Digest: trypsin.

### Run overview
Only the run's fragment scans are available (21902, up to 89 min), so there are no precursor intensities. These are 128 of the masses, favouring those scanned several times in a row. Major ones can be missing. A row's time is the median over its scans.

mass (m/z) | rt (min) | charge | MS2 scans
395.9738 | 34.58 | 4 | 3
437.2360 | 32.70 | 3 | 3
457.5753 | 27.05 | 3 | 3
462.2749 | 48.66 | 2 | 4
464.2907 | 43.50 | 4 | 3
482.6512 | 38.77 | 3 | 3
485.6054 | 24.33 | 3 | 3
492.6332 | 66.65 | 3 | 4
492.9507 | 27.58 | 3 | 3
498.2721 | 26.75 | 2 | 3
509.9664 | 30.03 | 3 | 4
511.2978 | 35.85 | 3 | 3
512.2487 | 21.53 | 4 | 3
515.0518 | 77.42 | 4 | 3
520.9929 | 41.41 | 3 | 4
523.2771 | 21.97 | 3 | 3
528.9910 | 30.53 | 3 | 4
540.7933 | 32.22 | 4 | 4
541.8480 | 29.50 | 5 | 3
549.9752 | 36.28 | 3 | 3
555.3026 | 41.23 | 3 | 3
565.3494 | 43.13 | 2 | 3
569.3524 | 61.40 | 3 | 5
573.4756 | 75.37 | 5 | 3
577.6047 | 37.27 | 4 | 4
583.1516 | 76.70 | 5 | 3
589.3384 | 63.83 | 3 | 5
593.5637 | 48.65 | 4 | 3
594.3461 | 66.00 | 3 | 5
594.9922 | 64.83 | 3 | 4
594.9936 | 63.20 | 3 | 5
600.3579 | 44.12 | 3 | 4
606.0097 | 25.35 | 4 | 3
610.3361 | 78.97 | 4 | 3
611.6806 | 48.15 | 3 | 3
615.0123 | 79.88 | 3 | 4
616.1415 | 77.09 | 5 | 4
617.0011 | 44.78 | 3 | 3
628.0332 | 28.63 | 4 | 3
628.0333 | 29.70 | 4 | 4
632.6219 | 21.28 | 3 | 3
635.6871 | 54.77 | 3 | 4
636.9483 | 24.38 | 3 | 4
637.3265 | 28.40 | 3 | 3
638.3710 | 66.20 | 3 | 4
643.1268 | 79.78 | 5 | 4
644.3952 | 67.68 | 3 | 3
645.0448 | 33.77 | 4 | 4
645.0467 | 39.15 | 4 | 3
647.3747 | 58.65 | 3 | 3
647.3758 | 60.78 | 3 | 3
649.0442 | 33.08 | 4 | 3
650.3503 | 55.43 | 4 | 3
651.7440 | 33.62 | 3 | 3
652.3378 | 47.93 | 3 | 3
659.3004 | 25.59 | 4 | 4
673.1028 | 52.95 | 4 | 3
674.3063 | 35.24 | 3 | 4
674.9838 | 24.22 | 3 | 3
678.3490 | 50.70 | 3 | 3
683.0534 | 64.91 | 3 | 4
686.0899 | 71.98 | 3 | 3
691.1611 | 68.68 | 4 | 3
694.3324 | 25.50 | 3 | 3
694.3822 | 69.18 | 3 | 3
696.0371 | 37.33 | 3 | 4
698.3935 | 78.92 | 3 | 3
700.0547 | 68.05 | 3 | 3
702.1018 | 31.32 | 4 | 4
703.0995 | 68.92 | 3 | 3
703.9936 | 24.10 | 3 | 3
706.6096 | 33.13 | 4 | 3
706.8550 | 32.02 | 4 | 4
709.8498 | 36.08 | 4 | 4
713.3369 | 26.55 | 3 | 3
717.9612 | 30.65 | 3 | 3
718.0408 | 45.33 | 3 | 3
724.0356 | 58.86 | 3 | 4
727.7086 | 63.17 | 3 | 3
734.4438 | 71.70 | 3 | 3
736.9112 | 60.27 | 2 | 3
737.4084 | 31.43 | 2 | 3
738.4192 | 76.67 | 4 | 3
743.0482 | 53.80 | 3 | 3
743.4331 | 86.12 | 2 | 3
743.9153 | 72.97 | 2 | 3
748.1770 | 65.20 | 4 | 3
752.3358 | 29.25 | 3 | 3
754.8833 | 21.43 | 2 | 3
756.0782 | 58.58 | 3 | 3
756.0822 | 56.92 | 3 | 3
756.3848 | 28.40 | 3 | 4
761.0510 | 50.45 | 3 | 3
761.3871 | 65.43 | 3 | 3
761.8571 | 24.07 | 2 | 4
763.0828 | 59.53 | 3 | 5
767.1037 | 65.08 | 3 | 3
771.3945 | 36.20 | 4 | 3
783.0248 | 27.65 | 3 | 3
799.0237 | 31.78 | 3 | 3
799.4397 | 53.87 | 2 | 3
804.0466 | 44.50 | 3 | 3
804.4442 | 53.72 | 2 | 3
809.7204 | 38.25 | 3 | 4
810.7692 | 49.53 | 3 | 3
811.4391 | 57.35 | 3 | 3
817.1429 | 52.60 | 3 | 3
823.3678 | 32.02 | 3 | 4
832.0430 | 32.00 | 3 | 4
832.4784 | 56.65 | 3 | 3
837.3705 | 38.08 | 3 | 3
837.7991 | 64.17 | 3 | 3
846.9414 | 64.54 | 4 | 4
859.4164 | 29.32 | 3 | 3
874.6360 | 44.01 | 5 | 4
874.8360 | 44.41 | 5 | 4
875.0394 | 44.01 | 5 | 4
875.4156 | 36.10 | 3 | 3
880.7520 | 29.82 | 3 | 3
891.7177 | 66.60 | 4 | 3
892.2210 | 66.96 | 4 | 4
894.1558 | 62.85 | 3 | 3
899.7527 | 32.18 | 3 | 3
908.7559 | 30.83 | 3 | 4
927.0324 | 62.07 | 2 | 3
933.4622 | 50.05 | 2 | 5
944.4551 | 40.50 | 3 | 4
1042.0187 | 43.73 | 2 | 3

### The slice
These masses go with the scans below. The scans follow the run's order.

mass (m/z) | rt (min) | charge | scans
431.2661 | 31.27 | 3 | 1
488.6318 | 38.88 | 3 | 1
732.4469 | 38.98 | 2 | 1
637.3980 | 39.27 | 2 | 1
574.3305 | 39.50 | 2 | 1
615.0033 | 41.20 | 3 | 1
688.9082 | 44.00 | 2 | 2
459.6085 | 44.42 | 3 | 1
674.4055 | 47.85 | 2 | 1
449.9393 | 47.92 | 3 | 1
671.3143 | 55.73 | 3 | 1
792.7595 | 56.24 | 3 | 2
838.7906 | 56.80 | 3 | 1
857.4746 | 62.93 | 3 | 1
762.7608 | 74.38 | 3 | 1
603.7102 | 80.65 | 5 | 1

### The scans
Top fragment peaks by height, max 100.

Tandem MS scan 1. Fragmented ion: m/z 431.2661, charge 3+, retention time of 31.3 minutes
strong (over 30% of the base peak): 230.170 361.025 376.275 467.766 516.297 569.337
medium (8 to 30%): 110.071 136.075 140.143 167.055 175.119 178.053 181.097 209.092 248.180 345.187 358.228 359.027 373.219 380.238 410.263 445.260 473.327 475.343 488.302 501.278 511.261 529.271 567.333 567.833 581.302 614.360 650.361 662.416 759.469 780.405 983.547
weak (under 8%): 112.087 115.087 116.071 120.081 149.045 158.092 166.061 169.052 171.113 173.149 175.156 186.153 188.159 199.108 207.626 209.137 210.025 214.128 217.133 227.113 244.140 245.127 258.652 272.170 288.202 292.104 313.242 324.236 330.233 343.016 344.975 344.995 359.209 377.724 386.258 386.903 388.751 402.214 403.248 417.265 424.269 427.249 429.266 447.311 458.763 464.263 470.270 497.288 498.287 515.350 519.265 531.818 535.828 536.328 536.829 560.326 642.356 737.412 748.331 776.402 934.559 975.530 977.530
Match: (+229.16)-QSAPFRK(+229.16)
ID confidence: probable
Lower-ranked matches: -
What each peak is:
ion	m/z
R-NH3 immonium	112.09
F immonium	120.08
whole tag	230.17
a1	330.23
b1	358.23
y1	376.28
y4-NH3^2	380.24
y4^2	388.75
a2	417.27
y5^2	424.27
b2-H2O	427.25
b2	445.26
b6^2	458.76
a3	488.30
b3-H2O	498.29
y2-NH3	515.35
b3	516.30
y3-NH3	662.42
y4-NH3	759.47
y6	934.56

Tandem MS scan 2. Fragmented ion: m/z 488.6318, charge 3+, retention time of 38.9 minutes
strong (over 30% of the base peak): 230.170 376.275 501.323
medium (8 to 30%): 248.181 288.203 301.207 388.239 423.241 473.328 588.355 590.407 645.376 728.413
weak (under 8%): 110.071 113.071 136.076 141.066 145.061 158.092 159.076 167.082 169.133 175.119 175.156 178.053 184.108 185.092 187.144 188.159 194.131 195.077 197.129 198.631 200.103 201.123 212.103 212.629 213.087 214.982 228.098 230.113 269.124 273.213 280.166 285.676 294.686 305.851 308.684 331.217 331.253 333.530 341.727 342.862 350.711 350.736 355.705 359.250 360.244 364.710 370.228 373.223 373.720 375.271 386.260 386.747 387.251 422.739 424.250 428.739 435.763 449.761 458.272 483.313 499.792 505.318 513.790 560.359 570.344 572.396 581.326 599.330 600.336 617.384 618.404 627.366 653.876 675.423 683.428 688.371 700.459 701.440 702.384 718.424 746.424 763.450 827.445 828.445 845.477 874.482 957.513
Match: (+229.16)-ASLSGTQTIK(+229.16)
ID confidence: secure
Lower-ranked matches: -
What each peak is:
ion	m/z
GT-H2O internal	141.07
SG internal	145.06
GT internal	159.08
SL internal	201.12
TQ-H2O internal	212.10
TQ internal	230.11
whole tag	230.17
a1	273.21
b1	301.21
y1-NH3	359.25
a2	360.24
b2-H2O	370.23
y1	376.28
b2	388.24
a3	473.33
b3-H2O	483.31
b3	501.32
a4	560.36
b4-H2O	570.34
y3-H2O	572.40
b4	588.36
y3	590.41
a5	617.38
b5-H2O	627.37
b5	645.38
y4-H2O	700.46
y4-NH3	701.44
b6-H2O	728.41
b6	746.42
b7	874.48
b8-H2O	957.51

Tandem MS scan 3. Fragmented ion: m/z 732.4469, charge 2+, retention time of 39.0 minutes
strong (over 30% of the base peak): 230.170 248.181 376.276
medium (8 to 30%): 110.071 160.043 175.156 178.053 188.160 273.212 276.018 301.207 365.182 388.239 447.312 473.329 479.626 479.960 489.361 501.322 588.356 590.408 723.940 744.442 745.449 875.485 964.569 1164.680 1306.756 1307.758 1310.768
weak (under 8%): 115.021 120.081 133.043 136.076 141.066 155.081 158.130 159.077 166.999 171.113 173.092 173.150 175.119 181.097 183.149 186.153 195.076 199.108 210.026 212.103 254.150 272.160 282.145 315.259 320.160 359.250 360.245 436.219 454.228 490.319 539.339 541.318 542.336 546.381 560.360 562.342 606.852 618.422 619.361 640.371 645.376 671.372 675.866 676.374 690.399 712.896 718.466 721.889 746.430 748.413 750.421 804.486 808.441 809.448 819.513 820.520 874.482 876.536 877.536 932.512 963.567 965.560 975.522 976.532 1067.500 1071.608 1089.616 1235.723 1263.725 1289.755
Same neutral mass as scan 2, at another charge and at about the same time. Shared peaks include scan 2's b2, b3, b4, b5, b6, b7, y1 and y3.
Match: (+229.16)-ASLSGTQTIK(+229.16)
ID confidence: secure
Lower-ranked matches: -
What each peak is:
ion	m/z
whole tag	230.17
a1	273.21
b1	301.21
y1-NH3	359.25
a2	360.25
y1	376.28
b2	388.24
a3	473.33
y2	489.36
b3	501.32
a4	560.36
b4	588.36
y3	590.41
b5	645.38
y4	718.47
b6	746.43
y5	819.51
b7	874.48
y6	876.54
y7	963.57
b8	975.52

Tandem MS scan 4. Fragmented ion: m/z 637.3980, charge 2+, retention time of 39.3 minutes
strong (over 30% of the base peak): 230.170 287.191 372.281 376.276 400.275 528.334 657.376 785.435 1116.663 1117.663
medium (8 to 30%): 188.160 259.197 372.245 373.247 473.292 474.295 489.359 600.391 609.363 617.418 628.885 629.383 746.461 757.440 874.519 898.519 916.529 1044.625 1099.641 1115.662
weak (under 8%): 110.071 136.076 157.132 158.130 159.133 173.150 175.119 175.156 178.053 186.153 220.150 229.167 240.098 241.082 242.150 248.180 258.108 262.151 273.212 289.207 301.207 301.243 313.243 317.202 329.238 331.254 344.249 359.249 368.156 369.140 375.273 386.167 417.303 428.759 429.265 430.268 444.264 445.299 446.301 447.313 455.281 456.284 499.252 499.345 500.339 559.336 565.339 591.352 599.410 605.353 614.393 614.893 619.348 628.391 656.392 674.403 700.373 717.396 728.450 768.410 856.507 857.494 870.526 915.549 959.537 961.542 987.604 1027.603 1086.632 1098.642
Match: (+229.16)-GIQEQLK(+229.16)
ID confidence: secure
Lower-ranked matches: -
What each peak is:
ion	m/z
whole tag	230.17
QE-H2O internal	240.10
IQ internal	242.15
QE internal	258.11
a1	259.20
b1	287.19
y1-NH3	359.25
QEQ-H2O internal	368.16
a2	372.28
y1	376.28
QEQ internal	386.17
b2	400.28
y5-H2O^2	428.76
y2	489.36
IQEQ internal	499.25
a3	500.34
b3	528.33
y3-H2O	599.41
y3-NH3	600.39
y3	617.42
precursor-H2O^2	628.39
precursor-NH3^2	628.89
a4	629.38
b4	657.38
y4-H2O	728.45
y4	746.46
a5	757.44
b5-NH3	768.41
b5	785.44
y5-H2O	856.51
y5-NH3	857.49
a6	870.53
y5	874.52
b6	898.52
y6	987.60

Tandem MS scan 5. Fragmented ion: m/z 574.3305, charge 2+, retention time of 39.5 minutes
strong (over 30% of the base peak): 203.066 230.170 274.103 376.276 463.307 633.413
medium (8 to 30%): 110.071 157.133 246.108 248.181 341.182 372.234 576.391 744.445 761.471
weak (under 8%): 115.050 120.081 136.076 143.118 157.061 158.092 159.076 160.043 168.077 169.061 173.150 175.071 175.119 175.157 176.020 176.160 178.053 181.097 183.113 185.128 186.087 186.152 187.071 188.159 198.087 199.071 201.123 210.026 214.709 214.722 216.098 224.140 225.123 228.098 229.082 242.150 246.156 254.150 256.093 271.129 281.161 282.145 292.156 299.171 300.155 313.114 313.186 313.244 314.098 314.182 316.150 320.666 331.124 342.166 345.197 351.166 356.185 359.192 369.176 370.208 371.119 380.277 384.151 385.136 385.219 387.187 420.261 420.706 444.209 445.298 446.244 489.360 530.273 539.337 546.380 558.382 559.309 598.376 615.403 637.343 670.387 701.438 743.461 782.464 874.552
Match: SDALQGLSK(+229.16)
ID confidence: secure
Lower-ranked matches: -
What each peak is:
ion	m/z
AL-CO internal	157.13
QG-CO internal	158.09
DA-CO internal	159.08
a2	175.07
LS-H2O internal	183.11
AL internal	185.13
QG internal	186.09
DA internal	187.07
LS internal	201.12
b2	203.07
whole tag	230.17
LQ internal	242.15
a3	246.11
b3-H2O	256.09
b3	274.10
LQG internal	299.17
DAL internal	300.16
ALQ internal	313.19
a4	359.19
b4-H2O	369.18
ALQG internal	370.21
y5-H2O^2	372.23
y1	376.28
b4	387.19
y2-H2O	445.30
y2	463.31
y3-H2O	558.38
y3	576.39
y4-H2O	615.40
y4	633.41
y5-H2O	743.46
y5-NH3	744.45
y5	761.47
y6	874.55

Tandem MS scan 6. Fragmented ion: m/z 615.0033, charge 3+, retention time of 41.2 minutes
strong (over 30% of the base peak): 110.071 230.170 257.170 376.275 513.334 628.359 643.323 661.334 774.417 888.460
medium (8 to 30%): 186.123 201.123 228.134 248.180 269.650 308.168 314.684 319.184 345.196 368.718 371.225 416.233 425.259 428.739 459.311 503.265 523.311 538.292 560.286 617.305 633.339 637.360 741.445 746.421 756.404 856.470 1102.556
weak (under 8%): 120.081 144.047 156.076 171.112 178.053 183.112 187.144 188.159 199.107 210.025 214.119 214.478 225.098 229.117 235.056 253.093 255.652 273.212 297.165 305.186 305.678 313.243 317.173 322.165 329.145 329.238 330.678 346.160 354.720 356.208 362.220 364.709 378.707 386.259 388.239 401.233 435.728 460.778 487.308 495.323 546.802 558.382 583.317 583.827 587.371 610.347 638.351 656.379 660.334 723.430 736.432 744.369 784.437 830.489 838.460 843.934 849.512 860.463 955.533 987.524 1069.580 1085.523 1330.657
Match: (+229.16)-DASGTINVDIDHK(+229.16)
ID confidence: secure
Lower-ranked matches: -
What each peak is:
ion	m/z
H immonium	110.07
NV-CO internal	186.12
DI-CO internal	201.12
NV internal	214.12
DH-CO internal	225.10
IN internal	228.13
DI internal	229.12
whole tag	230.17
DH internal	253.09
y2^2	257.17
y3-H2O^2	305.68
y3^2	314.68
NVD internal	329.15
b1	345.20
y4-H2O^2	362.22
y4^2	371.23
y1	376.28
a2	388.24
b2	416.23
y5^2	428.74
y2-H2O	495.32
b3	503.27
y2	513.33
b4	560.29
y8-NH3^2	583.32
y3-H2O	610.35
y3	628.36
a5	633.34
b5-H2O	643.32
b5	661.33
y4-H2O	723.43
y4	741.45
a6	746.42
b6-H2O	756.40
b6	774.42
y5-H2O	838.46
y5	856.47
a7	860.46
b7	888.46
y6	955.53
b8	987.52
y7	1069.58
b9-NH3	1085.52
b9	1102.56
b11	1330.66

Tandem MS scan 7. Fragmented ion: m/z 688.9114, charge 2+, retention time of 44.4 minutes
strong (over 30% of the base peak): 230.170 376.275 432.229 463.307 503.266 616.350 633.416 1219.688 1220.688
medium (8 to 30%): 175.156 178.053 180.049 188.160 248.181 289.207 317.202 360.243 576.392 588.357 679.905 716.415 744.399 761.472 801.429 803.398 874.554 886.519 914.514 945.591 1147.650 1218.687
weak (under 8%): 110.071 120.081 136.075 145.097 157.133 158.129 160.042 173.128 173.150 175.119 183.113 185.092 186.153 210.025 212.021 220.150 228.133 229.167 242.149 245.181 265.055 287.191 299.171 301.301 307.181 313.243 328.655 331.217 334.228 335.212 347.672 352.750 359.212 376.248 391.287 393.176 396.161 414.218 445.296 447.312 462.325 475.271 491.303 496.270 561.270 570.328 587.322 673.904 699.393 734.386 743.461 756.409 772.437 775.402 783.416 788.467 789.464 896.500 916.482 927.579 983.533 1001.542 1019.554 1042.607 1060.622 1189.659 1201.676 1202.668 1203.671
Against scan 5, this peptide measures about 229.16 Da heavier. Recurring here: scan 5's y1, y2, y3, y4, y5 and y6. Shifted by that mass: scan 5's b2 to 432.23, b3 to 503.27, b4 to 616.35.
Match: (+229.16)-SDALQGLSK(+229.16)
ID confidence: secure
Lower-ranked matches: -
What each peak is:
ion	m/z
whole tag	230.17
LQ internal	242.15
a1	289.21
LQG internal	299.17
b1	317.20
y1	376.28
b2-H2O	414.22
b2	432.23
y2-H2O	445.30
y2	463.31
a3	475.27
b3	503.27
y3	576.39
a4	588.36
b4	616.35
y4	633.42
precursor-H2O^2	679.91
y5-H2O	743.46
y5	761.47
b6-H2O	783.42
b6	801.43
y6	874.55
a7	886.52
b7-H2O	896.50
b7	914.51
y7-H2O	927.58
y7	945.59
b8-H2O	983.53
b8	1001.54
y8-H2O	1042.61
y8	1060.62

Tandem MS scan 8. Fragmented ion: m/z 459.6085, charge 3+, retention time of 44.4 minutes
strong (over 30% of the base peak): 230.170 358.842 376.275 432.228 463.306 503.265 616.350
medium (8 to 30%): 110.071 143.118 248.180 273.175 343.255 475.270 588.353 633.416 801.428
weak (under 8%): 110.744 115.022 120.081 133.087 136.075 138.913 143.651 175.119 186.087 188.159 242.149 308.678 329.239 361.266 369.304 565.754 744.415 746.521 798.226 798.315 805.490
The same neutral mass as scan 7, at another charge and at about the same time. The peaks in common include scan 7's b2, b3, b4, b6, y1, y2 and y4.
Match: (+229.16)-SDALQGLSK(+229.16)
ID confidence: secure
Lower-ranked matches: -
What each peak is:
ion	m/z
QG internal	186.09
whole tag	230.17
LQ internal	242.15
y1	376.28
b2	432.23
y2	463.31
a3	475.27
b3	503.27
a4	588.35
b4	616.35
y4	633.42
b5	744.42
b6	801.43

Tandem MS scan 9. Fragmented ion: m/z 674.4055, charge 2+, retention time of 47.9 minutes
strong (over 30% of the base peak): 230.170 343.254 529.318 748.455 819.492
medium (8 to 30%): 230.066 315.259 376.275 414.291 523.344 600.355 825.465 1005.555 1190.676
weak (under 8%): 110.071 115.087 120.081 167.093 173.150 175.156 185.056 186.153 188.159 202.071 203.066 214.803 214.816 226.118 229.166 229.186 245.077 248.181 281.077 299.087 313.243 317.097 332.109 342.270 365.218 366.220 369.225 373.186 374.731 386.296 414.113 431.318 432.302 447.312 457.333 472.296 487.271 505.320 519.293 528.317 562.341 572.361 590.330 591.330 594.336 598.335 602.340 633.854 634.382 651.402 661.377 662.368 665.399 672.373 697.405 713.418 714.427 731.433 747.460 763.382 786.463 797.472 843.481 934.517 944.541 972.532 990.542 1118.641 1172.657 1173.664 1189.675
Match: (+229.16)-LADAPQFK(+229.16)
ID confidence: secure
Lower-ranked matches: -
What each peak is:
ion	m/z
F immonium	120.08
PQ internal	226.12
whole tag	230.17
a1	315.26
b1	343.25
y4-NH3^2	366.22
PQF internal	373.19
y4^2	374.73
y1	376.28
a2	386.30
b2	414.29
y2	523.34
b3	529.32
a4	572.36
b4	600.36
y3	651.40
precursor-H2O^2	665.40
b5	697.41
y4-NH3	731.43
y4	748.46
a6	797.47
y5	819.49
b6	825.47
y6	934.52
a7	944.54
b7	972.53
y7	1005.56

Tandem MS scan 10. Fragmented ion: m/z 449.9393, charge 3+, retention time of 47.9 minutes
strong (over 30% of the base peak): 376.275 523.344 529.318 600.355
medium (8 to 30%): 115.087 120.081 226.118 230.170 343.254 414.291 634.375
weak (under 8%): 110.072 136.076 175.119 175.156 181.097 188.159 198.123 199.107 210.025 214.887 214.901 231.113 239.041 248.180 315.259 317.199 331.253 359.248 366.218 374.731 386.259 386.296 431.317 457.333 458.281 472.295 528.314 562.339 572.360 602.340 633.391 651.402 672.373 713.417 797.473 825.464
The same neutral mass as scan 9, at another charge and at about the same time. Recurring here: scan 9's b2, b3, b4, b6, y1, y2, y3 and y4^2.
Match: (+229.16)-LADAPQFK(+229.16)
ID confidence: secure
Lower-ranked matches: -
What each peak is:
ion	m/z
F immonium	120.08
PQ-CO internal	198.12
PQ internal	226.12
whole tag	230.17
a1	315.26
b1	343.25
y1-NH3	359.25
y4-NH3^2	366.22
y4^2	374.73
y1	376.28
a2	386.30
b2	414.29
y2	523.34
b3	529.32
a4	572.36
b4	600.36
y3-H2O	633.39
y3-NH3	634.38
y3	651.40
a6	797.47
b6	825.46

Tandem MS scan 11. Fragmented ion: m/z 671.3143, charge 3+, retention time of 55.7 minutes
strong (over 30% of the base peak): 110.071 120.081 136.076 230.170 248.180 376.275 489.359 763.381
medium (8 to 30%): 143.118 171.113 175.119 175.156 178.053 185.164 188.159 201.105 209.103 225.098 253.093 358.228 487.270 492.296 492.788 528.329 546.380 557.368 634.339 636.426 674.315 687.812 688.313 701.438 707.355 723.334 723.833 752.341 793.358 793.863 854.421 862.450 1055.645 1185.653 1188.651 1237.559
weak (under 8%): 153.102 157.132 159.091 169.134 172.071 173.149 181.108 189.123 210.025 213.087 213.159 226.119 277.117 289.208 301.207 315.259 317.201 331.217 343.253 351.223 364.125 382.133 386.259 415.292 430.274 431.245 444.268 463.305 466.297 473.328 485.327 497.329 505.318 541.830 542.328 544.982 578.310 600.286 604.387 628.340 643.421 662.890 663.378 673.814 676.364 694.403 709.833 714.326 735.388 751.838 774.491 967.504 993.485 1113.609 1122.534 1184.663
Match: (+229.16)-QEFEVMEDHAGTYGLG
ID confidence: secure
Lower-ranked matches: -
What each peak is:
ion	m/z
H immonium	110.07
F immonium	120.08
Y immonium	136.08
y2-H2O	171.11
y2	189.12
whole tag	230.17
b1	358.23
EDH-H2O internal	364.13
EDH internal	382.13
b2	487.27
b3	634.34
b9^2	687.81
b9^2+i	688.31
b10-H2O^2	714.33
b10^2	723.33
b10^2+i	723.83
a4	735.39
b11^2	751.84
b4	763.38
b12-H2O^2	793.36
b12-H2O^2+i	793.86
b5	862.45
b6	993.49
b7	1122.53
b8	1237.56

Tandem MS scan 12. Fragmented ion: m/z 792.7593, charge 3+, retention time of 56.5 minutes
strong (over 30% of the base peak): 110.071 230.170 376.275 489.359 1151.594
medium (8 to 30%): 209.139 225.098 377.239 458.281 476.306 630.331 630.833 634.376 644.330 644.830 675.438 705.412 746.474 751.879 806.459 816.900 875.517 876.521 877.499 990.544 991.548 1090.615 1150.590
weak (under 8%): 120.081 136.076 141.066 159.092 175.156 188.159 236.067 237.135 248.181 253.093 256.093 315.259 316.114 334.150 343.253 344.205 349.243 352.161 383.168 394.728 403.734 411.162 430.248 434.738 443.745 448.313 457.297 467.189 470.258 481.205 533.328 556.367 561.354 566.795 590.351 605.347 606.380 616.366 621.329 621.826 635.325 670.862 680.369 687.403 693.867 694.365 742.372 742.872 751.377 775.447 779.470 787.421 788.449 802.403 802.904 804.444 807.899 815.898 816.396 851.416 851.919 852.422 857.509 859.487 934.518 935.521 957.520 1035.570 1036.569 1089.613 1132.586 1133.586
Match: (+229.16)-FVGTATAGTDHVDEAWLK(+229.16)
ID confidence: secure
Lower-ranked matches: -
What each peak is:
ion	m/z
H immonium	110.07
F immonium	120.08
W immonium	159.09
HV-CO internal	209.14
DH-CO internal	225.10
whole tag	230.17
HV internal	237.14
DH internal	253.09
DEA internal	316.11
a1	349.24
DHV internal	352.16
y1	376.28
b1	377.24
GTDH internal	411.16
a2	448.31
DHVD internal	467.19
b2	476.31
HVDE internal	481.21
y2	489.36
b3	533.33
a4	606.38
b4-H2O	616.37
b4	634.38
b11-H2O^2	635.33
b11^2	644.33
y3	675.44
b5-H2O	687.40
b12^2	693.87
b12^2+i	694.37
b5	705.41
b13-H2O^2	742.37
b13-H2O^2+i	742.87
y4	746.47
b13^2	751.38
b6-H2O	788.45
b6	806.46
b14^2	815.90
b15^2	851.42
b15^2+i	851.92
b15^2+2i	852.42
y5-H2O	857.51
b7-H2O	859.49
y5	875.52
y5+i	876.52
b7	877.50
b8	934.52
b8+i	935.52
y6	990.54
b9	1035.57
b9+i	1036.57
y7	1089.61
b10-H2O	1132.59
b10	1150.59
b10+i	1151.59

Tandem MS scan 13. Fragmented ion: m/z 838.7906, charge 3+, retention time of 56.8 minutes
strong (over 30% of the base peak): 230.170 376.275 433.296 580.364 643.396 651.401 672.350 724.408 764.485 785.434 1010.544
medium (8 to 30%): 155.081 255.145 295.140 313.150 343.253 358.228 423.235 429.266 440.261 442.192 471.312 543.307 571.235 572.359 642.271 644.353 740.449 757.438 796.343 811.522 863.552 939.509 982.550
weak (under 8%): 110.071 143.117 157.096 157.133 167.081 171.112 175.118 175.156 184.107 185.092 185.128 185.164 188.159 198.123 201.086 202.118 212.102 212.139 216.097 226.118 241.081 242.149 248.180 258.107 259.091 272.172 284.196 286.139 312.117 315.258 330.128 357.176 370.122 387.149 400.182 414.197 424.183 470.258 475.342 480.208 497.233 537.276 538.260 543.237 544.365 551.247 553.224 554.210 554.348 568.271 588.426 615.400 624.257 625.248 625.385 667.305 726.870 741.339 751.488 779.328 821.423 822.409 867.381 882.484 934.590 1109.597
Match: (+229.16)-QANELPGAPSQEEAVIAFGK(+229.16)
ID confidence: secure
Lower-ranked matches: -
What each peak is:
ion	m/z
AV-CO internal	143.12
PG internal	155.08
PS-CO internal	157.10
IA-CO internal	157.13
PS-H2O internal	167.08
AV internal	171.11
PS internal	185.09
IA internal	185.13
EA internal	201.09
SQ internal	216.10
PGA internal	226.12
whole tag	230.17
EE-H2O internal	241.08
QE internal	258.11
EE internal	259.09
AVI internal	284.20
PSQ-H2O internal	295.14
EEA-H2O internal	312.12
PSQ internal	313.15
EEA internal	330.13
NEL internal	357.18
b1	358.23
y1	376.28
QEE internal	387.15
b2	429.27
y2	433.30
PSQE internal	442.19
PGAPSQ internal	538.26
b3	543.31
PSQEE internal	571.24
y3	580.36
PSQEEA internal	642.27
a4	644.35
y4	651.40
b4	672.35
a5	757.44
y5	764.49
b5	785.43
y6	863.55
b6	882.48
y7	934.59
b7	939.51
a8	982.55
b8	1010.54

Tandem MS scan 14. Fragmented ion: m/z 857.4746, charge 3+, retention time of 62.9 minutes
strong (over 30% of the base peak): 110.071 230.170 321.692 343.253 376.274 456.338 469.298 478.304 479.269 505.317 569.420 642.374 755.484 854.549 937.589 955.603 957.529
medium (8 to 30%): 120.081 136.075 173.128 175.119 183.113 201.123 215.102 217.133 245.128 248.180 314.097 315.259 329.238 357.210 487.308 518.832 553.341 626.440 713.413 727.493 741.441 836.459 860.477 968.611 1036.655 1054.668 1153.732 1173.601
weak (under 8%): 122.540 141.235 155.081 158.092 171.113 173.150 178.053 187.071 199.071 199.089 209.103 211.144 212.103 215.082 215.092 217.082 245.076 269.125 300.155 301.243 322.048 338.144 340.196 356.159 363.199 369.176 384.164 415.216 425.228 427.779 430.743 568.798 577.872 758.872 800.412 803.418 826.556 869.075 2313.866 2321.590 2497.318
Match: (+229.16)-ILIGEVTVVDESEPFAHEK(+229.16)
ID confidence: secure
Lower-ranked matches: -
What each peak is:
ion	m/z
H immonium	110.07
F immonium	120.08
IG internal	171.11
VT-CO internal	173.13
VT-H2O internal	183.11
GE internal	187.07
ES-H2O internal	199.07
VT internal	201.12
AH internal	209.10
VD internal	215.10
ES internal	217.08
PF-CO internal	217.13
whole tag	230.17
DE internal	245.08
PF internal	245.13
IGE internal	300.16
a1	315.26
y3^2	321.69
AHE internal	338.14
b1	343.25
y4^2	357.21
y1	376.27
TVVD internal	415.22
y5^2	430.74
b2	456.34
y6^2	479.27
y2-H2O	487.31
y2	505.32
b3	569.42
b4	626.44
y3	642.37
y4	713.41
a5	727.49
b5	755.48
y11^2	758.87
a6	826.56
b6	854.55
y5	860.48
b7-H2O	937.59
b7	955.60
y6	957.53
b8-H2O	1036.66
b8	1054.67
b9	1153.73
y8	1173.60

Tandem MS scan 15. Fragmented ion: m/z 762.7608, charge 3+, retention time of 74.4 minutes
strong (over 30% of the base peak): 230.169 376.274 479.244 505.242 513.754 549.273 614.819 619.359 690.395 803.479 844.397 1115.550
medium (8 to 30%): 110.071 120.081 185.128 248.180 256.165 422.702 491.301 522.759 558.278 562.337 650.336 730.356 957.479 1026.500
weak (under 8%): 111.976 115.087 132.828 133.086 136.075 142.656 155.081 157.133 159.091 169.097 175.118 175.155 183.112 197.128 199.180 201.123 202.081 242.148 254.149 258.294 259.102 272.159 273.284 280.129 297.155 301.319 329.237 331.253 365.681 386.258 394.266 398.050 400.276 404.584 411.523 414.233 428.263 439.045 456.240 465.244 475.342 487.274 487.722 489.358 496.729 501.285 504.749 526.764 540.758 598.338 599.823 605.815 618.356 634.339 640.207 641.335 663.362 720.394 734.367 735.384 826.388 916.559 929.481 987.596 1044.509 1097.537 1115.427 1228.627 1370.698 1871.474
Match: (+229.16)-VGDNDNLSALAAILAGADK(+229.16)
ID confidence: secure
Lower-ranked matches: -
What each peak is:
ion	m/z
AL-CO internal	157.13
LS-H2O internal	183.11
AL internal	185.13
LS internal	201.12
whole tag	230.17
LAG internal	242.15
LSA-H2O internal	254.15
ALA internal	256.17
LSA internal	272.16
b1	329.24
y1	376.27
b2	386.26
y2	491.30
b3	501.29
y3	562.34
y4	619.36
y17^3	634.34
y5	690.40
b5	730.36
y6	803.48
b6-H2O	826.39
b6	844.40
y7	916.56
a7	929.48
b7	957.48
y8	987.60
b8-H2O	1026.50
b8	1044.51
b9-H2O	1097.54
b9	1115.55
b10	1228.63
b12	1370.70

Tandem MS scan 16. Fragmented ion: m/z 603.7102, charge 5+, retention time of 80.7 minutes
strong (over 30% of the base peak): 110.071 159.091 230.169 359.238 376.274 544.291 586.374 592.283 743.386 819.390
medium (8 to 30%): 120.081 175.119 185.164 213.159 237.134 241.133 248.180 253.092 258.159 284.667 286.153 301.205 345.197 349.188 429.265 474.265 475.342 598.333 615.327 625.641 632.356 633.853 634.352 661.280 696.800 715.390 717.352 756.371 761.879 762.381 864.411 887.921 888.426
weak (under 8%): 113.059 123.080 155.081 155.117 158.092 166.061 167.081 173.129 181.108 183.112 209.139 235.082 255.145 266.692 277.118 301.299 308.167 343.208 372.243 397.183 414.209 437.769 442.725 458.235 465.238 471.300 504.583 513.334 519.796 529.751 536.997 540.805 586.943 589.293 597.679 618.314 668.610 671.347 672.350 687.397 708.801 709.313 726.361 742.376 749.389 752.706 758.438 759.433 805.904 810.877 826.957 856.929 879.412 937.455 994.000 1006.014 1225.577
Match: (+229.16)-AAGDAQWVLVHDAARPC(+57.02)LHQDDLAR
ID confidence: secure
Lower-ranked matches: -
What each peak is:
ion	m/z
H immonium	110.07
y1-NH3	158.09
W immonium	159.09
y1	175.12
VL-CO internal	185.16
VH-CO internal	209.14
VL internal	213.16
whole tag	230.17
VH internal	237.13
HD internal	253.09
WV-CO internal	258.16
WV internal	286.15
b1	301.21
y3	359.24
b2	372.24
QWV internal	414.21
b3	429.27
y4	474.27
b4	544.29
y5	589.29
y15^3	592.28
b5	615.33
a6	715.39
y6	717.35
y12^2	726.36
b6	743.39
y13^2	761.88
y13^2+i	762.38
y14-NH3^2	810.88
y14^2	819.39
y15-NH3^2	879.41
y15^2	887.92
y15^2+i	888.43
y16^2	937.46
y17^2	994.00

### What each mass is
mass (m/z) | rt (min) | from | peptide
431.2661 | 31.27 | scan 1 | (+229.16)-QSAPFRK(+229.16)
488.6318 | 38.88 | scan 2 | (+229.16)-ASLSGTQTIK(+229.16)
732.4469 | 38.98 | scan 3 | (+229.16)-ASLSGTQTIK(+229.16)
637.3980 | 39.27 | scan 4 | (+229.16)-GIQEQLK(+229.16)
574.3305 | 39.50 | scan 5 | SDALQGLSK(+229.16)
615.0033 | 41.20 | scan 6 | (+229.16)-DASGTINVDIDHK(+229.16)
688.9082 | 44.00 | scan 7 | (+229.16)-SDALQGLSK(+229.16)
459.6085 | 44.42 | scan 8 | (+229.16)-SDALQGLSK(+229.16)
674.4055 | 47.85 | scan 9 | (+229.16)-LADAPQFK(+229.16)
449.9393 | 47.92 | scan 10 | (+229.16)-LADAPQFK(+229.16)
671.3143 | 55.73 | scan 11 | (+229.16)-QEFEVMEDHAGTYGLG
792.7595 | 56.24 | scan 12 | (+229.16)-FVGTATAGTDHVDEAWLK(+229.16)
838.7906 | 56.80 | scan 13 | (+229.16)-QANELPGAPSQEEAVIAFGK(+229.16)
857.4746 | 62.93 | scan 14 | (+229.16)-ILIGEVTVVDESEPFAHEK(+229.16)
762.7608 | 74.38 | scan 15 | (+229.16)-VGDNDNLSALAAILAGADK(+229.16)
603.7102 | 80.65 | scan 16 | (+229.16)-AAGDAQWVLVHDAARPC(+57.02)LHQDDLAR